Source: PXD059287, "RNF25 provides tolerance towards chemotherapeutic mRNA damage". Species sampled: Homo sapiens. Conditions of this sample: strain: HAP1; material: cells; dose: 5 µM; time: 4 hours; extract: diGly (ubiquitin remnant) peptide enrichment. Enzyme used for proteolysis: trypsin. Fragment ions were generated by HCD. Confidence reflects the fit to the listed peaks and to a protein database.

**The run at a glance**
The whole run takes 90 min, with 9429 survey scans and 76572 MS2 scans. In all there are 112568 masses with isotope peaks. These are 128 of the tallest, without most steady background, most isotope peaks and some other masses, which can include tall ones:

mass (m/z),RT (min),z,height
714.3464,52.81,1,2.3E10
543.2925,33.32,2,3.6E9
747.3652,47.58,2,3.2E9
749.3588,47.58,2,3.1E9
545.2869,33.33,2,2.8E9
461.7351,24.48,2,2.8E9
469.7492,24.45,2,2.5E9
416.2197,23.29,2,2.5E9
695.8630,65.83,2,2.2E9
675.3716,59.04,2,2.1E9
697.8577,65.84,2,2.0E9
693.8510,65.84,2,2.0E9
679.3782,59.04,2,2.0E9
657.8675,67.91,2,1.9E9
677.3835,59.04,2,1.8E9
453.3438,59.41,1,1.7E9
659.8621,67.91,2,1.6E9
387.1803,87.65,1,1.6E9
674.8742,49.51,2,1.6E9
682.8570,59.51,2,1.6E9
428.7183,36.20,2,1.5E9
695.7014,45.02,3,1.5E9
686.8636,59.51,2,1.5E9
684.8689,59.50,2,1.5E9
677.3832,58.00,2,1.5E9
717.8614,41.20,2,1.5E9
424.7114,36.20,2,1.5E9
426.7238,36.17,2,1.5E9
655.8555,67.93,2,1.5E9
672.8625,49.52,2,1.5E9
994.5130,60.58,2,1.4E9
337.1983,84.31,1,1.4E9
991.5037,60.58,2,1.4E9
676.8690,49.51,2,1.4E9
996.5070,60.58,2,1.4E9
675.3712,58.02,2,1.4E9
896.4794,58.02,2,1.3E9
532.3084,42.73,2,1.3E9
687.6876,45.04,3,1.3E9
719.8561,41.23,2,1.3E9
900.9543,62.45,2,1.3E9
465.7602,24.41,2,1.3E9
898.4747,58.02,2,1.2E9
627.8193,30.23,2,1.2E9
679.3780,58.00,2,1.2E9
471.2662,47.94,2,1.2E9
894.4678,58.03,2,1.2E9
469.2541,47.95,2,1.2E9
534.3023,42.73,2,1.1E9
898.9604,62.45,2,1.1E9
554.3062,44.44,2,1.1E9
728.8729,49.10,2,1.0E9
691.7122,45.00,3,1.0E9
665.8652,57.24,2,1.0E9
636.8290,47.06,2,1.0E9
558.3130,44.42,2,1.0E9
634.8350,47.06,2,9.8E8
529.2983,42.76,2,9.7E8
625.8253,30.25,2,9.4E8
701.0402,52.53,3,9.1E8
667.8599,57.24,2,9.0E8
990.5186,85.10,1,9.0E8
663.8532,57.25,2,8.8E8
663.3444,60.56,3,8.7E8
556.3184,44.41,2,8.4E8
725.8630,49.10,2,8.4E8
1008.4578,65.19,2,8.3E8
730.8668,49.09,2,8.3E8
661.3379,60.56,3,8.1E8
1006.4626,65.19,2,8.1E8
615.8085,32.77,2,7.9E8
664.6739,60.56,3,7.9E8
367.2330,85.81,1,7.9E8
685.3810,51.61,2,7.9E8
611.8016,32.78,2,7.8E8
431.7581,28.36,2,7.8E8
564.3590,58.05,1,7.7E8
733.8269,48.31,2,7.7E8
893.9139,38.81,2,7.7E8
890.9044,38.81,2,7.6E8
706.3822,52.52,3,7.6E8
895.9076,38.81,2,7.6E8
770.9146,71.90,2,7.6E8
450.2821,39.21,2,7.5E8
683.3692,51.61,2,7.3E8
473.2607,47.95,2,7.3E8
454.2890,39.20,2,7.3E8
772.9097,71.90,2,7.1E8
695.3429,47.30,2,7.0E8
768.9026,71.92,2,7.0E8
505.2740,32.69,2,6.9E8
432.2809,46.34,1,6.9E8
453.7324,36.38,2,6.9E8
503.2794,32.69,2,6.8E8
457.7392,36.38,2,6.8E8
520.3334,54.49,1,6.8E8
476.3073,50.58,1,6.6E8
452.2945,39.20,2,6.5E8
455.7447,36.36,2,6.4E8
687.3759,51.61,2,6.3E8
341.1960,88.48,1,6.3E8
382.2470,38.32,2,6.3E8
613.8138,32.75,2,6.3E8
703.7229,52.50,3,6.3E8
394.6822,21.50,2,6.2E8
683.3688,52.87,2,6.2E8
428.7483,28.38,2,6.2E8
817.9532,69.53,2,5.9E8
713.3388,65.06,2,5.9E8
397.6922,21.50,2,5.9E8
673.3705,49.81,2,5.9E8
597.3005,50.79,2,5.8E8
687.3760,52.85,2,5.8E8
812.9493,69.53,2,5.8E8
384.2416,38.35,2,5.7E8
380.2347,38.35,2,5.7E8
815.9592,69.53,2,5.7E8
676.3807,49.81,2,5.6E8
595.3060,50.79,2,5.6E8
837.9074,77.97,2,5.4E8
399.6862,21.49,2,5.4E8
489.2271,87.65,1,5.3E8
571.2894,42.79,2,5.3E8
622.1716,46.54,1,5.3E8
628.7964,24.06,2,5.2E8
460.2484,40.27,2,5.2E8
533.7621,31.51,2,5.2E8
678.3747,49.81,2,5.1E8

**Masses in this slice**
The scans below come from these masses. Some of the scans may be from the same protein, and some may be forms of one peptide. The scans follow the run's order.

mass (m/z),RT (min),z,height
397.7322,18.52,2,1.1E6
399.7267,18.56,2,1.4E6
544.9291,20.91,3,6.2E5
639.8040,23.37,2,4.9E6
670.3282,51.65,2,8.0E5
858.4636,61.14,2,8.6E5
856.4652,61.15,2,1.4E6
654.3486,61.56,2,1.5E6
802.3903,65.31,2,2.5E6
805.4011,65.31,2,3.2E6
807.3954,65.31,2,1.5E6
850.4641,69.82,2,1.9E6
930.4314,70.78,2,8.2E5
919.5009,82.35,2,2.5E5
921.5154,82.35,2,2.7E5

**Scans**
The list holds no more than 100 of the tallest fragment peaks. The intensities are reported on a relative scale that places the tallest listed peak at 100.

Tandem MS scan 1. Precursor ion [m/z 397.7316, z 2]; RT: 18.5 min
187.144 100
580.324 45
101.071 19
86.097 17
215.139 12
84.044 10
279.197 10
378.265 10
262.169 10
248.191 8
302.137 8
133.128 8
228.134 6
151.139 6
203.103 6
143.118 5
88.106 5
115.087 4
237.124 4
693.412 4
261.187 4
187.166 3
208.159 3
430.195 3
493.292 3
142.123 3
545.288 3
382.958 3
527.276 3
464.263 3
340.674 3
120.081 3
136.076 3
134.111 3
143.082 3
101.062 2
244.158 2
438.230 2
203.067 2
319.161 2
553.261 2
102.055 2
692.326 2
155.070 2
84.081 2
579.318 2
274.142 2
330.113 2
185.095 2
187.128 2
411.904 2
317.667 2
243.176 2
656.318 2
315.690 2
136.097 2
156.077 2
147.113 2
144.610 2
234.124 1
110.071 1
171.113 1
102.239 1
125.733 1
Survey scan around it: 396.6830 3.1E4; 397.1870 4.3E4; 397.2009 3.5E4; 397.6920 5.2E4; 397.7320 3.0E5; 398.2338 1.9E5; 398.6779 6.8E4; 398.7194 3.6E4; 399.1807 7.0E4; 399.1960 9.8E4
Peak identities: 151.139 [y1]; 279.197 [y2]; 378.265 [y3]; 493.292 [y4]; 580.324 [y5]; 693.412 [y6]; 215.139 [b2]; 133.128 [y1-H2O]; 134.111 [y1-NH3]; 261.187 [y2-H2O]; 262.169 [y2-NH3]; 187.144 [a2]; 203.067 [int SD]; 228.134 [int VQ]; 302.137 [int SDV]; 430.195 [int SDVQ]; 84.044 [Q-NH3 immonium]; 86.097 [L/I immonium]; 101.071 [Q immonium]
Putative IDs:
- TLSDVQK[Label:2H(4)]: 99%

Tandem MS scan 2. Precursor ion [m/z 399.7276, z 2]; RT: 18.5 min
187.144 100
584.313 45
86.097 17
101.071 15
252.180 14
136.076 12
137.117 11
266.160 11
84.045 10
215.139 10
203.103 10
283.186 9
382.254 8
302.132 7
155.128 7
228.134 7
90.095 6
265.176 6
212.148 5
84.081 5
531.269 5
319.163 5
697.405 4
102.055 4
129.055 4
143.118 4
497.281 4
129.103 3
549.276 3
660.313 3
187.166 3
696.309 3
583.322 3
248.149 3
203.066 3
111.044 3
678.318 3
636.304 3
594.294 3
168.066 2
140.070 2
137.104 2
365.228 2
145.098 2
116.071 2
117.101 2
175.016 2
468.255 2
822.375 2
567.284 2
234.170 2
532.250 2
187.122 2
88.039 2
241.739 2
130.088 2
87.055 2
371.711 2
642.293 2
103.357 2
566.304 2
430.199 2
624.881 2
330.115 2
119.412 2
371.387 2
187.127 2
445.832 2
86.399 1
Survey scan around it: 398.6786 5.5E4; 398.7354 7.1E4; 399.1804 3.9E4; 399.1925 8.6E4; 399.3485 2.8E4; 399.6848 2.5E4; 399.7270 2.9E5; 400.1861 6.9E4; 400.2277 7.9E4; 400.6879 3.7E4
Compared with scan 1, this peptide measures about 3.99 Da heavier. Recurring here: that scan's b2. Shifted by that mass: scan 1's y1 to 155.128, y2 to 283.186, y3 to 382.254, y4 to 497.281, y5 to 584.313.
Peak identities: 155.128 [y1]; 283.186 [y2]; 382.254 [y3]; 497.281 [y4]; 584.313 [y5]; 697.405 [y6]; 215.139 [b2]; 137.117 [y1-H2O]; 265.176 [y2-H2O]; 266.160 [y2-NH3]; 365.228 [y3-NH3]; 566.304 [y5-H2O]; 567.284 [y5-NH3]; 187.144 [a2]; 203.066 [int SD]; 228.134 [int VQ]; 302.132 [int SDV]; 84.045 [Q-NH3 immonium]; 86.097 [L/I immonium]; 88.039 [D immonium]; 101.071 [Q immonium]
Putative IDs:
- TLSDVQK[Label:13C(6)15N(2)]: 99%

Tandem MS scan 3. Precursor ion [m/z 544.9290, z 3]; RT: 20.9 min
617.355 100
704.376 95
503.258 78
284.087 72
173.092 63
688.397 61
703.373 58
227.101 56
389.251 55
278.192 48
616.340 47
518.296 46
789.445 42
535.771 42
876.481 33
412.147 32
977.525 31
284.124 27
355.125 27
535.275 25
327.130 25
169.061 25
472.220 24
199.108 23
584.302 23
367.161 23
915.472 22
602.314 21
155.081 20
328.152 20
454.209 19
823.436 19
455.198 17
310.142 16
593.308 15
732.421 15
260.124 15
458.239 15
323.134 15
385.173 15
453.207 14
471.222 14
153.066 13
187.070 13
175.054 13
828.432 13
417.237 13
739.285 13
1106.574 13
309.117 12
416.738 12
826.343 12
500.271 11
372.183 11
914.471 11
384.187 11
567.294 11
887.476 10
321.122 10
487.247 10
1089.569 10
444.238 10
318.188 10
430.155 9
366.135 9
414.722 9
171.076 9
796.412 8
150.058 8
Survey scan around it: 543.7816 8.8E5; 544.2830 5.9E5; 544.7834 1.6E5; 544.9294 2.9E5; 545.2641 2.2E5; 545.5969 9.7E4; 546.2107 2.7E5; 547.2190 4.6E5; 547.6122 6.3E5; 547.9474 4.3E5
Peak identities: 389.251 [y2]; 518.296 [y3]; 617.355 [y4]; 688.397 [y5]; 789.445 [y6]; 876.481 [y7]; 977.525 [y8]; 1106.574 [y9]; 602.314 [y10++]; 187.070 [b2]; 430.155 [b5]; 593.308 [y10-H2O++]; 169.061 [b2-H2O]; 284.087 [b3-H2O]; 355.125 [b4-H2O]; 412.147 [b5-H2O]; 739.285 [b8-H2O]; 260.124 [int STA]; 284.124 [int GPE]; 310.142 [int PET-H2O]; 328.152 [int PET]; 385.173 [int GPET]
Putative IDs:
- EGDAGPETSTAVEK[GG]K: 99%

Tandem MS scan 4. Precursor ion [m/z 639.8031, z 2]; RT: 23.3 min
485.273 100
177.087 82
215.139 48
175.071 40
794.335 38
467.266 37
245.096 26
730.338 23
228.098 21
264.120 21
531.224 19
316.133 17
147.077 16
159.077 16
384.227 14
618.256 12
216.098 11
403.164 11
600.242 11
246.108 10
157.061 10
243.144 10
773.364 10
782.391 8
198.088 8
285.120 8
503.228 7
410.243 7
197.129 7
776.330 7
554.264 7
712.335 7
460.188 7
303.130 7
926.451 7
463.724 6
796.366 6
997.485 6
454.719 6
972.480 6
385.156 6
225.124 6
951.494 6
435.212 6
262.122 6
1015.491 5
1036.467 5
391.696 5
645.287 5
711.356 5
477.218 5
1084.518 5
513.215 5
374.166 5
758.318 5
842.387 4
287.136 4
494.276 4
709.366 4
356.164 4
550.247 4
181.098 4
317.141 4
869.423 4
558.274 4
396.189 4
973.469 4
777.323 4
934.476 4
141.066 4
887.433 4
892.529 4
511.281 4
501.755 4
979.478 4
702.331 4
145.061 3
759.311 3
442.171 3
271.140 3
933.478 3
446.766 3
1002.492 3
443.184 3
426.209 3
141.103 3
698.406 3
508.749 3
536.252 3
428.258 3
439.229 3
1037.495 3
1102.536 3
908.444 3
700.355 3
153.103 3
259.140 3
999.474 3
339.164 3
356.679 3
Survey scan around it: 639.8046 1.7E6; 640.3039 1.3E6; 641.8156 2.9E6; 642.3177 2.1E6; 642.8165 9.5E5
Peak identities: 177.087 [y2]; 264.120 [y3]; 550.247 [y7]; 794.335 [y9]; 1036.467 [y10]; 485.273 [b3]; 887.433 [b7]; 1015.491 [b9]; 159.077 [y2-H2O]; 246.108 [y3-H2O]; 374.166 [y5-H2O]; 730.338 [y9-CH4SO]; 776.330 [y9-H2O]; 972.480 [y10-CH4SO]; 225.124 [b2-H2O]; 467.266 [b3-H2O]; 711.356 [b5-H2O]; 712.335 [b5-NH3]; 782.391 [b6-H2O]; 391.696 [b6-H2O++]; 869.423 [b7-H2O]; 435.212 [b7-H2O++]; 926.451 [b8-H2O]; 463.724 [b8-H2O++]; 951.494 [b9-CH4SO]; 997.485 [b9-H2O]; 1084.518 [b10-H2O]; 215.139 [a2]; 145.061 [int SG]; 147.077 [int SS-CO]; 157.061 [int SS-H2O]; 175.071 [int SS]; 198.088 [int ASG-H2O]; 216.098 [int ASG]; 245.096 [int PM[Oxidation]]; 287.136 [int ASGA]; 303.130 [int SGAS]; 316.133 [int PM[Oxidation]A]; 403.164 [int PM[Oxidation]AS]; 460.188 [int PM[Oxidation]ASG]; 531.224 [int PM[Oxidation]ASGA]; 558.274 [int K[GG]PM[Oxidation]A]
Putative IDs:
- ELK[GG]PM[Oxidation]ASGASSA: 99%

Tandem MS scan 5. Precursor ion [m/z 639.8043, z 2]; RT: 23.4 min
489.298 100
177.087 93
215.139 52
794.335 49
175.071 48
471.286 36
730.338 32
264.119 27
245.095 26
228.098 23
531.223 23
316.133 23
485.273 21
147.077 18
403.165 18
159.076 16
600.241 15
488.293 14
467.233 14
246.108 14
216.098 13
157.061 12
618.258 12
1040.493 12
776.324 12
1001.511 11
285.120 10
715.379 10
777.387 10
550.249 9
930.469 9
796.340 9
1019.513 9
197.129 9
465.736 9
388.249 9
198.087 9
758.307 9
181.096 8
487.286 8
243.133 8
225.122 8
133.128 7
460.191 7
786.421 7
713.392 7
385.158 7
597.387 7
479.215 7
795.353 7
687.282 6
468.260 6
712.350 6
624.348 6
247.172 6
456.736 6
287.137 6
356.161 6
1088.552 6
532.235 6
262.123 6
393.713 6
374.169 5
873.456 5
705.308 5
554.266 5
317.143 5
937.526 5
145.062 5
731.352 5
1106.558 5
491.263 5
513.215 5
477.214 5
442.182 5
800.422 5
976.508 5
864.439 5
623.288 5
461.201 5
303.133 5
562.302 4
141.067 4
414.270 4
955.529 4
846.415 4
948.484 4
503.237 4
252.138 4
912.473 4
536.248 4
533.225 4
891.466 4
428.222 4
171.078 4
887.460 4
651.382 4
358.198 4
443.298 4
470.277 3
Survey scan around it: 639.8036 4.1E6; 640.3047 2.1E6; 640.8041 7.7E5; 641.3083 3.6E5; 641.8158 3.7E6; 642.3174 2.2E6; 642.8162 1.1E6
The same precursor as scan 4 and at about the same time. The peaks in common include that scan's b3, y2, y3, y7 and y9.
Peak identities: 177.087 [y2]; 264.119 [y3]; 479.215 [y6]; 550.249 [y7]; 794.335 [y9]; 243.133 [b2]; 485.273 [b3]; 159.076 [y2-H2O]; 246.108 [y3-H2O]; 317.143 [y4-H2O]; 374.169 [y5-H2O]; 461.201 [y6-H2O]; 532.235 [y7-H2O]; 730.338 [y9-CH4SO]; 776.324 [y9-H2O]; 225.122 [b2-H2O]; 215.139 [a2]; 198.087 [int ASG-H2O]; 216.098 [int ASG]; 287.137 [int ASGA]; 303.133 [int SGAS]; 316.133 [int PM[Oxidation]A]; 403.165 [int PM[Oxidation]AS]; 531.223 [int PM[Oxidation]ASGA]
Putative IDs:
- ELK[GG]PM[Oxidation]ASGASSA: 99%

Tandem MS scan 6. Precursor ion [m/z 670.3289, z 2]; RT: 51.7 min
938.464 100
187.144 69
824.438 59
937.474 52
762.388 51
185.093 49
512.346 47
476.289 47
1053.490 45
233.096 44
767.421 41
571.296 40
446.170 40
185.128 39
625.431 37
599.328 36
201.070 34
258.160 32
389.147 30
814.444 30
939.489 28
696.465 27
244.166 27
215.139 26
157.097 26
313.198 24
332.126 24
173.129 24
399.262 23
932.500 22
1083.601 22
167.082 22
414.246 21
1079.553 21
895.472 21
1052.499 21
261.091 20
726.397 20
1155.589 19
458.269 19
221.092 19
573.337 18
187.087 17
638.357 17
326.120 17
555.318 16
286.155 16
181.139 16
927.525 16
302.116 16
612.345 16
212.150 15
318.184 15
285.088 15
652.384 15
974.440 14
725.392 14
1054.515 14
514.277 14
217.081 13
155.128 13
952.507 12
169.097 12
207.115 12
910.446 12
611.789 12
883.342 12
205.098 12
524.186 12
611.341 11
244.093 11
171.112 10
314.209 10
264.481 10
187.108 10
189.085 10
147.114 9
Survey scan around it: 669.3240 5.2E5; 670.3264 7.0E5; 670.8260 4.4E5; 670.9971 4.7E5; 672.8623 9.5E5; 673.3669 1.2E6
Peak identities: 155.128 [y1]; 212.150 [y2]; 313.198 [y3]; 414.246 [y4]; 599.328 [y6]; 762.388 [y7]; 932.500 [y9]; 1079.553 [y10]; 261.091 [b2]; 233.096 [a2]
Putative IDs:
- EMFGLYGQTTGK[Label:13C(6)15N(2)]: 90%

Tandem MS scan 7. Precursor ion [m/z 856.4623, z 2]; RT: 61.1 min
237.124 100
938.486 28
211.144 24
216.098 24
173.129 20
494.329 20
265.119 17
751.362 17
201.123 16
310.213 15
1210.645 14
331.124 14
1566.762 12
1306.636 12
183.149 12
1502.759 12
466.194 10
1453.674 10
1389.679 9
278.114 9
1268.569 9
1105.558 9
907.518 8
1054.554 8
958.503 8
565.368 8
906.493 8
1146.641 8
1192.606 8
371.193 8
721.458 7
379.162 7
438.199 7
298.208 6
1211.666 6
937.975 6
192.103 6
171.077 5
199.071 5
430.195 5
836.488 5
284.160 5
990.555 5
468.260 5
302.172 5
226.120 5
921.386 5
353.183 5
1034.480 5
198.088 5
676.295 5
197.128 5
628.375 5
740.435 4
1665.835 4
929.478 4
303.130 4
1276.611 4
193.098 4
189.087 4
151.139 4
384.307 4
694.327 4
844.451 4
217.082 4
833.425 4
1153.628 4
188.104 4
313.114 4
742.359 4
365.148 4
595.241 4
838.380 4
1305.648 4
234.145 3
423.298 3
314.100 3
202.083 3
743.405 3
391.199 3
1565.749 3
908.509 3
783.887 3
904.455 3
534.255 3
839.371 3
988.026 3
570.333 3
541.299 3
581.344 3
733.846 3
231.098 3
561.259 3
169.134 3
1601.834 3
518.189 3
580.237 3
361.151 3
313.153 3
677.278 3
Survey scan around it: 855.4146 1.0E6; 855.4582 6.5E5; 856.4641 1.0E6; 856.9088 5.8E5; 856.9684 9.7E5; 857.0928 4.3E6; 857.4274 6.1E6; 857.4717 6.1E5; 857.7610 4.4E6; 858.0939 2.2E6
Peak identities: 151.139 [y1]; 298.208 [y2]; 494.329 [y4]; 565.368 [y5]; 721.458 [y7]; 836.488 [y8]; 907.518 [y9]; 1054.554 [y10]; 1153.628 [y11]; 1210.645 [y12]; 201.123 [b2]; 302.172 [b3]; 990.555 [y10-CH4SO]; 284.160 [b3-H2O]; 371.193 [b4-H2O]; 541.299 [b6-H2O]; 173.129 [a2]
Putative IDs:
- TVTSLGVM[Oxidation]ADGVAPVFK[Label:2H(4)]: 99%

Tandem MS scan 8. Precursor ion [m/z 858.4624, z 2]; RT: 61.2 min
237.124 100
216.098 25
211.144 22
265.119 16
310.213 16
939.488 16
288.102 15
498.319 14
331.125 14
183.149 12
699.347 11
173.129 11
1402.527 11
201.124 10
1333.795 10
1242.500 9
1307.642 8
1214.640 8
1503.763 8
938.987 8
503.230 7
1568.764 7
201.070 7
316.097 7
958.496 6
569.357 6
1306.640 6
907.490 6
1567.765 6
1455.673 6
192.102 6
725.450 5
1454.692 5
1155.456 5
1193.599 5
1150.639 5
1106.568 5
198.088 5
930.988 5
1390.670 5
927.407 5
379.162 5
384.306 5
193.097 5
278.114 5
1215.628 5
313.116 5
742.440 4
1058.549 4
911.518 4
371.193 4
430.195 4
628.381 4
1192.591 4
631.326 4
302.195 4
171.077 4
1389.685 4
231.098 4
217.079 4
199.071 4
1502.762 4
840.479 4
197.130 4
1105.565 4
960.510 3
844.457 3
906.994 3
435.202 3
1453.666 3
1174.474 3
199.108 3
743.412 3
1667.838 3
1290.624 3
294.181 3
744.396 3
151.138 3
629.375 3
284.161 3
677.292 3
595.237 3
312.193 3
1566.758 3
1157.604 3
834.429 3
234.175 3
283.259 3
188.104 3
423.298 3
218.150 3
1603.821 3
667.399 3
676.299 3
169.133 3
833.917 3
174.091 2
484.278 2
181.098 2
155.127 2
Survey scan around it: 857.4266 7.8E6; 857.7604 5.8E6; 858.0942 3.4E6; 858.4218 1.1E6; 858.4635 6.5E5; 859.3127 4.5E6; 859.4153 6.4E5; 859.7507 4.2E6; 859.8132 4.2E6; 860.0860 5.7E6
Against scan 7, the neutral mass is about 4.00 Da heavier. Shared peaks include that scan's b2. Moved by the same mass: scan 7's y4 to 498.319, y5 to 569.357, y7 to 725.450, y8 to 840.479, y9 to 911.518.
Peak identities: 155.127 [y1]; 302.195 [y2]; 498.319 [y4]; 569.357 [y5]; 725.450 [y7]; 840.479 [y8]; 911.518 [y9]; 1058.549 [y10]; 1157.604 [y11]; 1214.640 [y12]; 201.124 [b2]; 1150.639 [y12-CH4SO]; 284.161 [b3-H2O]; 371.193 [b4-H2O]; 484.278 [b5-H2O]; 173.129 [a2]
Putative IDs:
- TVTSLGVM[Oxidation]ADGVAPVFK[Label:13C(6)15N(2)]: 90%

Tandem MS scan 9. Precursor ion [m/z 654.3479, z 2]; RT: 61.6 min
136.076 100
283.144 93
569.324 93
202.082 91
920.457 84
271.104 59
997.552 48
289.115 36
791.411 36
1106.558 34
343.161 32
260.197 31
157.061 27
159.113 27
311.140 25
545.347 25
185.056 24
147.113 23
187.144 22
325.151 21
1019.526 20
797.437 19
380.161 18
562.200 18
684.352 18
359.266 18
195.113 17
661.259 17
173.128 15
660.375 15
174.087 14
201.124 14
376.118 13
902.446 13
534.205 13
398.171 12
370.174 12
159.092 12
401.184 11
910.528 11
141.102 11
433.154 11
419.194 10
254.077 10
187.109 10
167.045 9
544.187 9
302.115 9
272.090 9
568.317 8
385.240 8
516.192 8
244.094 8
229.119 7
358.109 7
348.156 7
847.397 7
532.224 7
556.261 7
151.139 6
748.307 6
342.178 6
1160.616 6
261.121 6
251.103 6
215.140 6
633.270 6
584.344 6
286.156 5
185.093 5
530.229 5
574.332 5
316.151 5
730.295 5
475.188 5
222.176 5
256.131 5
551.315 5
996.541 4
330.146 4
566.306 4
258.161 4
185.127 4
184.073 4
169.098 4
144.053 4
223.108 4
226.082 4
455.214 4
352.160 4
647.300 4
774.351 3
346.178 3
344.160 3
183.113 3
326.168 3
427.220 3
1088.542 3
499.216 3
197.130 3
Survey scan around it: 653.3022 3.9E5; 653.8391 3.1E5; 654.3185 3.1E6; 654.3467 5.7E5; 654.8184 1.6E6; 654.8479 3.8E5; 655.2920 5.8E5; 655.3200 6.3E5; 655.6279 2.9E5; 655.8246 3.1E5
Peak identities: 151.139 [y1]; 222.176 [y2]; 385.240 [y3]; 569.324 [y5]; 684.352 [y6]; 797.437 [y7]; 910.528 [y8]; 997.552 [y9]; 1160.616 [y10]; 311.140 [b2]; 398.171 [b3]; 551.315 [y5-H2O]; 380.161 [b3-H2O]; 283.144 [a2]; 370.174 [a3]; 330.146 [int PSY-H2O]; 348.156 [int PSY]; 419.194 [int PSYA]; 136.076 [Y immonium]
Putative IDs:
- FYSLLDPSYAK[Label:2H(4)]: 99%

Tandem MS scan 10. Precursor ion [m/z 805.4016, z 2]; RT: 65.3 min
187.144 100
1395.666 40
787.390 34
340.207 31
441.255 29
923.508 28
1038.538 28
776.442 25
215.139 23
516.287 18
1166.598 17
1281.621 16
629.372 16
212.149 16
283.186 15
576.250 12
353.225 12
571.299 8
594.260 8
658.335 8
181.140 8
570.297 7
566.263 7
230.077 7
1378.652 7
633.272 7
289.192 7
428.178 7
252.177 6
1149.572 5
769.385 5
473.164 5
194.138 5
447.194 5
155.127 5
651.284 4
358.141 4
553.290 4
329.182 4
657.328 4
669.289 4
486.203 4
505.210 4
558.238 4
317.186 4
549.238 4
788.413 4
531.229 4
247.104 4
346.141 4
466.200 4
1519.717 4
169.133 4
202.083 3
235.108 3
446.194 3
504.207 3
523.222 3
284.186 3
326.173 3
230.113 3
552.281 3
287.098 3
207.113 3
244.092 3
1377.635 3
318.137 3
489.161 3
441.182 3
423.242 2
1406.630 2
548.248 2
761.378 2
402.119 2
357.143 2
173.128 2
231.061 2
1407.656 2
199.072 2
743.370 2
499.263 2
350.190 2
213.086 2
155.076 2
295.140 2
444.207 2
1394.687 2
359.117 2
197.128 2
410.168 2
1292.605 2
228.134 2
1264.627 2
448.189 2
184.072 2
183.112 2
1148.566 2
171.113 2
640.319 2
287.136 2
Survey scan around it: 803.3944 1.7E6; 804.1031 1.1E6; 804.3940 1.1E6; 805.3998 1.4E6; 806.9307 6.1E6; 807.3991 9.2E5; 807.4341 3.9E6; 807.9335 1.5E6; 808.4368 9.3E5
Peak identities: 181.140 [y1]; 252.177 [y2]; 353.225 [y3]; 516.287 [y4]; 629.372 [y5]; 776.442 [y6]; 923.508 [y7]; 1038.538 [y8]; 1166.598 [y9]; 1281.621 [y10]; 1395.666 [y11]; 215.139 [b2]; 329.182 [b3]; 444.207 [b4]; 499.263 [y4-NH3]; 1149.572 [y9-NH3]; 197.128 [b2-H2O]; 669.289 [b6-H2O]; 187.144 [a2]; 202.083 [int ND-CO]; 228.134 [int IN]; 230.077 [int ND]; 244.092 [int DQ]; 410.168 [int DFF]; 473.164 [int NDQD]
Putative IDs:
- TINDQDFFLYTAR[Label:13C(6)]: 99%

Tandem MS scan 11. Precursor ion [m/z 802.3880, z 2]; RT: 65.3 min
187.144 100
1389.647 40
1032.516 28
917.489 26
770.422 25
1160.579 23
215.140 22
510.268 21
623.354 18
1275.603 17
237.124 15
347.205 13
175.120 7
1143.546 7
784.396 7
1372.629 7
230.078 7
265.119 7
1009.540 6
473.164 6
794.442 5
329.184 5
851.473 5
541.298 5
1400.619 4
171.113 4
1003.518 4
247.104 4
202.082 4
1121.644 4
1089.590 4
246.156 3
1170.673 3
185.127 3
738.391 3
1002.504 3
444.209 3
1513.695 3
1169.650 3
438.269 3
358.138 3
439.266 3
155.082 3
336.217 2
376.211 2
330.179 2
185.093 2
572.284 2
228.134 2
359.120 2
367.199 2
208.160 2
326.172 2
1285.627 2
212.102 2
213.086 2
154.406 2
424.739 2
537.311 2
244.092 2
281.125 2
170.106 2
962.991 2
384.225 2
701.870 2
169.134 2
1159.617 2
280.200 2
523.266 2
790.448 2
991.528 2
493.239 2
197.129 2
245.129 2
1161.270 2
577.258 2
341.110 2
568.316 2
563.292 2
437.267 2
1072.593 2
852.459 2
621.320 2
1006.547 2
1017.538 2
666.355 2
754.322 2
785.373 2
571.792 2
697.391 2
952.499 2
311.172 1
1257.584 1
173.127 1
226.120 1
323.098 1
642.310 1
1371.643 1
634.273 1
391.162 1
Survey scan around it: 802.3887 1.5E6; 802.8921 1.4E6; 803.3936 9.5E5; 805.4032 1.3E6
Compared with scan 10, this peptide measures about 6.03 Da lighter. The peaks in common include scan 10's b2, b3 and b4. Shifted by that mass: scan 10's y2 to 246.156, y3 to 347.205, y4 to 510.268, y5 to 623.354, y6 to 770.422.
Peak identities: 175.120 [y1]; 246.156 [y2]; 347.205 [y3]; 510.268 [y4]; 623.354 [y5]; 770.422 [y6]; 917.489 [y7]; 1032.516 [y8]; 1160.579 [y9]; 1275.603 [y10]; 1389.647 [y11]; 215.140 [b2]; 329.184 [b3]; 444.209 [b4]; 1257.584 [b10]; 330.179 [y3-NH3]; 493.239 [y4-NH3]; 1143.546 [y9-NH3]; 571.792 [y9-H2O++]; 572.284 [y9-NH3++]; 1371.643 [y11-H2O]; 1372.629 [y11-NH3]; 197.129 [b2-H2O]; 311.172 [b3-H2O]; 187.144 [a2]; 202.082 [int ND-CO]; 228.134 [int IN]; 230.078 [int ND]; 237.124 [int YT-CO]; 244.092 [int DQ]; 265.119 [int YT]; 358.138 [int NDQ]; 359.120 [int DQD]; 391.162 [int QDF]; 473.164 [int NDQD]
Putative IDs:
- TINDQDFFLYTAR: 99%

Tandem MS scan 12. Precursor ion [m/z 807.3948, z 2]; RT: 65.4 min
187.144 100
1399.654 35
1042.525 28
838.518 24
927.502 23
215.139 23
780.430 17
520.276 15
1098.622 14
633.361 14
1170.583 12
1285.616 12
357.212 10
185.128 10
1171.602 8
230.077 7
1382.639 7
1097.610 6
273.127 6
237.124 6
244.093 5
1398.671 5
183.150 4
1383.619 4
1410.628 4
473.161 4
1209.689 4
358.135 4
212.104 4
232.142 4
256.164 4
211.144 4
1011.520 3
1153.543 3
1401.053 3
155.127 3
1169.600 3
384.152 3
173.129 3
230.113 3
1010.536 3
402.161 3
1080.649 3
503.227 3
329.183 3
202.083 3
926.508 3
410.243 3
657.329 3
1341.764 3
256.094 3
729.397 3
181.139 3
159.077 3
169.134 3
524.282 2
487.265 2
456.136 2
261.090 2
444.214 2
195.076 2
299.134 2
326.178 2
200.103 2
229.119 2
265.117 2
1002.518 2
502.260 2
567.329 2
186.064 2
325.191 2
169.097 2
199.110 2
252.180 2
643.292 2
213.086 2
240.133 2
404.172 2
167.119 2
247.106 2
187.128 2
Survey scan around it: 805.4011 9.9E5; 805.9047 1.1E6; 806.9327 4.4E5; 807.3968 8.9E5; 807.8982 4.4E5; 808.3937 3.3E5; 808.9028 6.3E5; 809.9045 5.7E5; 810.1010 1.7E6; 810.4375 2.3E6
Compared with scan 11, the neutral mass is about 10.01 Da heavier. Shared peaks include scan 11's b2, b3 and b4. Moved by the same mass: that scan's y1 to 185.128, y2 to 256.164, y3 to 357.212, y4 to 520.276, y5 to 633.361.
Peak identities: 185.128 [y1]; 256.164 [y2]; 357.212 [y3]; 520.276 [y4]; 633.361 [y5]; 780.430 [y6]; 927.502 [y7]; 1042.525 [y8]; 1170.583 [y9]; 1285.616 [y10]; 1399.654 [y11]; 215.139 [b2]; 329.183 [b3]; 444.214 [b4]; 502.260 [y4-H2O]; 1382.639 [y11-NH3]; 187.144 [a2]; 202.083 [int ND-CO]; 230.077 [int ND]; 237.124 [int YT-CO]; 244.093 [int DQ]; 247.106 [int YT-H2O]; 265.117 [int YT]; 358.135 [int NDQ]; 473.161 [int NDQD]
Putative IDs:
- TINDQDFFLYTAR[Label:13C(6)15N(4)]: 99%

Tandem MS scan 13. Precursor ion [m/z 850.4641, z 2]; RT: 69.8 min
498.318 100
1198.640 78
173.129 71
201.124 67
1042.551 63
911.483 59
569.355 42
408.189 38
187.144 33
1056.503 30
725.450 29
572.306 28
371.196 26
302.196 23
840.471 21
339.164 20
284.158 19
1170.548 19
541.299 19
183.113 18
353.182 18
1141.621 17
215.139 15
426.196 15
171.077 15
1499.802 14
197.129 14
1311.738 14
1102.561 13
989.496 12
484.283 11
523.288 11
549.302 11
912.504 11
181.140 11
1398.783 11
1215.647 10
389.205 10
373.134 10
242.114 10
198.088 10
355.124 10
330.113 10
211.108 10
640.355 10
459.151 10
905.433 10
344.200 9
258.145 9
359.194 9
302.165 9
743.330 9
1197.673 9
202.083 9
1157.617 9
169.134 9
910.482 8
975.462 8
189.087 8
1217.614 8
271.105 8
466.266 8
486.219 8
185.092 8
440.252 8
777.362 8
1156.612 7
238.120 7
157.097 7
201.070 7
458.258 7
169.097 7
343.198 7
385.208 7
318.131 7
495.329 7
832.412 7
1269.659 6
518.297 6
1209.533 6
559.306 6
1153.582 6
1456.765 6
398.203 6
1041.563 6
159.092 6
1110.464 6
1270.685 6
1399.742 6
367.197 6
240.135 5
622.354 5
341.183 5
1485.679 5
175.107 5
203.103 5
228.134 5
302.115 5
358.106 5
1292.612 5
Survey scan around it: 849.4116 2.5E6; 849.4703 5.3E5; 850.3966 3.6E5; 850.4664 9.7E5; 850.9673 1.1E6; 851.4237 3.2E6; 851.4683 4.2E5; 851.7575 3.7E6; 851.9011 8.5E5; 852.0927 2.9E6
Relative to scan 8, this peptide measures about 16.00 Da lighter. The peaks in common include that scan's b2, y2, y4, y5, y7 and y8. Moved by the same mass: scan 8's y10 to 1042.551, y11 to 1141.621, y12 to 1198.640.
Peak identities: 302.196 [y2]; 498.318 [y4]; 569.355 [y5]; 725.450 [y7]; 840.471 [y8]; 1042.551 [y10]; 1141.621 [y11]; 1198.640 [y12]; 1311.738 [y13]; 1499.802 [y15]; 201.124 [b2]; 389.205 [b4]; 559.306 [b6]; 183.113 [b2-H2O]; 284.158 [b3-H2O]; 371.196 [b4-H2O]; 484.283 [b5-H2O]; 541.299 [b6-H2O]; 173.129 [a2]; 157.097 [int GV]; 169.097 [int AP]; 169.134 [int PV-CO]; 171.077 [int TS-H2O]; 189.087 [int TS]; 197.129 [int PV]; 228.134 [int GVA]; 240.135 [int SLG-H2O]; 258.145 [int SLG]; 344.200 [int PVF]; 359.194 [int TSLG]
Putative IDs:
- TVTSLGVMADGVAPVFK[Label:13C(6)15N(2)]: 99%

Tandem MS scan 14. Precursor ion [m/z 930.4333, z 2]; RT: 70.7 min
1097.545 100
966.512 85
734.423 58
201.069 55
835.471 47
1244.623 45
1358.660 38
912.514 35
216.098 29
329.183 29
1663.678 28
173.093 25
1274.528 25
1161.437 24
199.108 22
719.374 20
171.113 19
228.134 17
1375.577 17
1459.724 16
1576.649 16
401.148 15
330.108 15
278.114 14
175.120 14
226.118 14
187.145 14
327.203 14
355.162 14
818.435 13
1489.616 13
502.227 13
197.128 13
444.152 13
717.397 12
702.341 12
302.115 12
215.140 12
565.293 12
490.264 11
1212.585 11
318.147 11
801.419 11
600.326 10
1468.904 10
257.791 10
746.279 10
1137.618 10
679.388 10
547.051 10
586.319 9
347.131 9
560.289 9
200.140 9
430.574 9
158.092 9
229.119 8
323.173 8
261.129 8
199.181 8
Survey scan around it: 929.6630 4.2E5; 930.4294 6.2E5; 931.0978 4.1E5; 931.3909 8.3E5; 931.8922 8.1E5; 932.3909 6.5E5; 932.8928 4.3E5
Peak identities: 175.120 [y1]; 734.423 [y6]; 835.471 [y7]; 966.512 [y8]; 1097.545 [y9]; 1244.623 [y10]; 1358.660 [y11]; 1459.724 [y12]; 173.093 [b2]; 401.148 [b3]; 158.092 [y1-NH3]; 717.397 [y6-NH3]; 746.279 [b6-NH3]; 171.113 [int TP-CO]; 199.108 [int TP]; 216.098 [int TN]
Putative IDs:
- TAC[+125.0477]TNFMMTPYVVTR: 90%

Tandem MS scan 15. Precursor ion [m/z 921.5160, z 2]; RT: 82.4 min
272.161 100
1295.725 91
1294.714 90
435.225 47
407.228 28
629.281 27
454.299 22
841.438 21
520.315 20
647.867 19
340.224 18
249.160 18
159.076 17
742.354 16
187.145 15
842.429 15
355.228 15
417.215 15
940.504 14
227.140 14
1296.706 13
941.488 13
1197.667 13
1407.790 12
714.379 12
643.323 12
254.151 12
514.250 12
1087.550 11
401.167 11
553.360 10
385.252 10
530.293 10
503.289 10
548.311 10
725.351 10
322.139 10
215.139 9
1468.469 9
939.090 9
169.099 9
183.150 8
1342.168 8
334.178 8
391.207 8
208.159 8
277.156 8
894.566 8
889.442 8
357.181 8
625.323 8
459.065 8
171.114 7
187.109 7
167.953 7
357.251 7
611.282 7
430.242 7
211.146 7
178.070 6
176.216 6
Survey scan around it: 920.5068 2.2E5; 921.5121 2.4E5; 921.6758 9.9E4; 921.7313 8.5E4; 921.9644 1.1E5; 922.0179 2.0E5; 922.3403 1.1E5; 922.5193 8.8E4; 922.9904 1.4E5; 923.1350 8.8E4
Peak identities: 208.159 [y2]; 355.228 [y3]; 454.299 [y4]; 553.360 [y5]; 894.566 [y8]; 1197.667 [y11]; 1294.714 [y12]; 647.867 [y12++]; 1407.790 [y13]; 159.076 [b2]; 272.161 [b3]; 435.225 [b4]; 548.311 [b5]; 254.151 [b3-H2O]; 417.215 [b4-H2O]; 530.293 [b5-H2O]; 407.228 [a4]; 520.315 [a5]; 171.114 [int GL]; 183.150 [int LP-CO]; 211.146 [int LP]; 249.160 [int LY-CO]; 277.156 [int LY]; 334.178 [int GLY]; 401.167 [int PTSD]; 514.250 [int PTSDI]; 629.281 [int PTSDID]; 1295.725 [y12 13C]
Putative IDs:
- TGLYLPTSDIDLVVFGK[Label:2H(4)]: 99%

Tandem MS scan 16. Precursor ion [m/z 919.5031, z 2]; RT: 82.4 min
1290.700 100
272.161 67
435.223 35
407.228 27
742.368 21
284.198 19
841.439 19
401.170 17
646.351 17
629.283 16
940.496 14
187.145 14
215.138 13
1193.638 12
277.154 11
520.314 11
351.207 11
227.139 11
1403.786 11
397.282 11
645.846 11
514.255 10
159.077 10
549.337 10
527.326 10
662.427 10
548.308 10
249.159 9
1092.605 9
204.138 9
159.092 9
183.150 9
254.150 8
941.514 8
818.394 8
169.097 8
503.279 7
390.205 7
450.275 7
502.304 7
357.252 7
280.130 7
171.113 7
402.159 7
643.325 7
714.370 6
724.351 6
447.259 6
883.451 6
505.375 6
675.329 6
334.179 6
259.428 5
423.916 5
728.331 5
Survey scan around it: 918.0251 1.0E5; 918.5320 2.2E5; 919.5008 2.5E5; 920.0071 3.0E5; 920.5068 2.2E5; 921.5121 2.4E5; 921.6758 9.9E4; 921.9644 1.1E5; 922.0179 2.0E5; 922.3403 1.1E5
Against scan 15, the neutral mass is about 4.03 Da lighter. Shared peaks include scan 15's b2, b3, b4 and b5. Shifted by that mass: scan 15's y2 to 204.138, y3 to 351.207, y4 to 450.275, y5 to 549.337, y11 to 1193.638.
Peak identities: 204.138 [y2]; 351.207 [y3]; 450.275 [y4]; 549.337 [y5]; 662.427 [y6]; 503.279 [y9++]; 1092.605 [y10]; 1193.638 [y11]; 1290.700 [y12]; 645.846 [y12++]; 1403.786 [y13]; 159.077 [b2]; 272.161 [b3]; 435.223 [b4]; 548.308 [b5]; 334.179 [y3-NH3]; 254.150 [b3-H2O]; 407.228 [a4]; 520.314 [a5]; 171.113 [int GL]; 249.159 [int LY-CO]; 277.154 [int LY]; 401.170 [int PTSD]; 447.259 [int GLYL]; 514.255 [int PTSDI]; 629.283 [int PTSDID]; 646.351 [y12++ 13C]
Putative IDs:
- TGLYLPTSDIDLVVFGK: 99%

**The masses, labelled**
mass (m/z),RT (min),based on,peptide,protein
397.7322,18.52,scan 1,TLSDVQK[Label:2H(4)],SLC44A1
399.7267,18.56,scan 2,TLSDVQK[Label:13C(6)15N(2)],SLC44A1
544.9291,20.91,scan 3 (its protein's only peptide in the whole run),EGDAGPETSTAVEK[GG]K,TMEM128 (rests on one peptide)
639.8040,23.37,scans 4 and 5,ELK[GG]PM[Oxidation]ASGASSA,SLC44A1
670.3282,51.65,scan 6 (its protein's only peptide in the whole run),EMFGLYGQTTGK[Label:13C(6)15N(2)],SAR1B (rests on one peptide)
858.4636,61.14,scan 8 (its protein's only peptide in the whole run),TVTSLGVM[Oxidation]ADGVAPVFK[Label:13C(6)15N(2)],WBP4 (rests on one peptide)
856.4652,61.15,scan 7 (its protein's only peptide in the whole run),TVTSLGVM[Oxidation]ADGVAPVFK[Label:2H(4)],WBP4 (rests on one peptide)
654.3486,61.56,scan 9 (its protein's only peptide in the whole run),FYSLLDPSYAK[Label:2H(4)],STT3A (rests on one peptide)
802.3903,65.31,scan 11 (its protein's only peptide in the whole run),TINDQDFFLYTAR,MAP3K4 (rests on one peptide)
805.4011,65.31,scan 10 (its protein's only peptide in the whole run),TINDQDFFLYTAR[Label:13C(6)],MAP3K4 (rests on one peptide)
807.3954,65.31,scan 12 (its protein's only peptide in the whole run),TINDQDFFLYTAR[Label:13C(6)15N(4)],MAP3K4 (rests on one peptide)
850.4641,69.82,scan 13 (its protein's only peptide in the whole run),TVTSLGVMADGVAPVFK[Label:13C(6)15N(2)],WBP4 (rests on one peptide)
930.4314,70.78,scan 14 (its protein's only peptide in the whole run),TAC[+125.0477]TNFMMTPYVVTR,MAPK9 (rests on one peptide)
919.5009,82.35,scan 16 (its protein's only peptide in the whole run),TGLYLPTSDIDLVVFGK,TENT4B (or a close relative) (rests on one peptide)
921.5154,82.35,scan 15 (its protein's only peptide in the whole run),TGLYLPTSDIDLVVFGK[Label:2H(4)],TENT4B (or a close relative) (rests on one peptide)

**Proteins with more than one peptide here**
- Scans 1, 2, 4 and 5: 2 peptides of Choline transporter-like protein 1 (SLC44A1, Q8WWI5). These scans cover residues 124-130 and 646-657 of its 657 residues.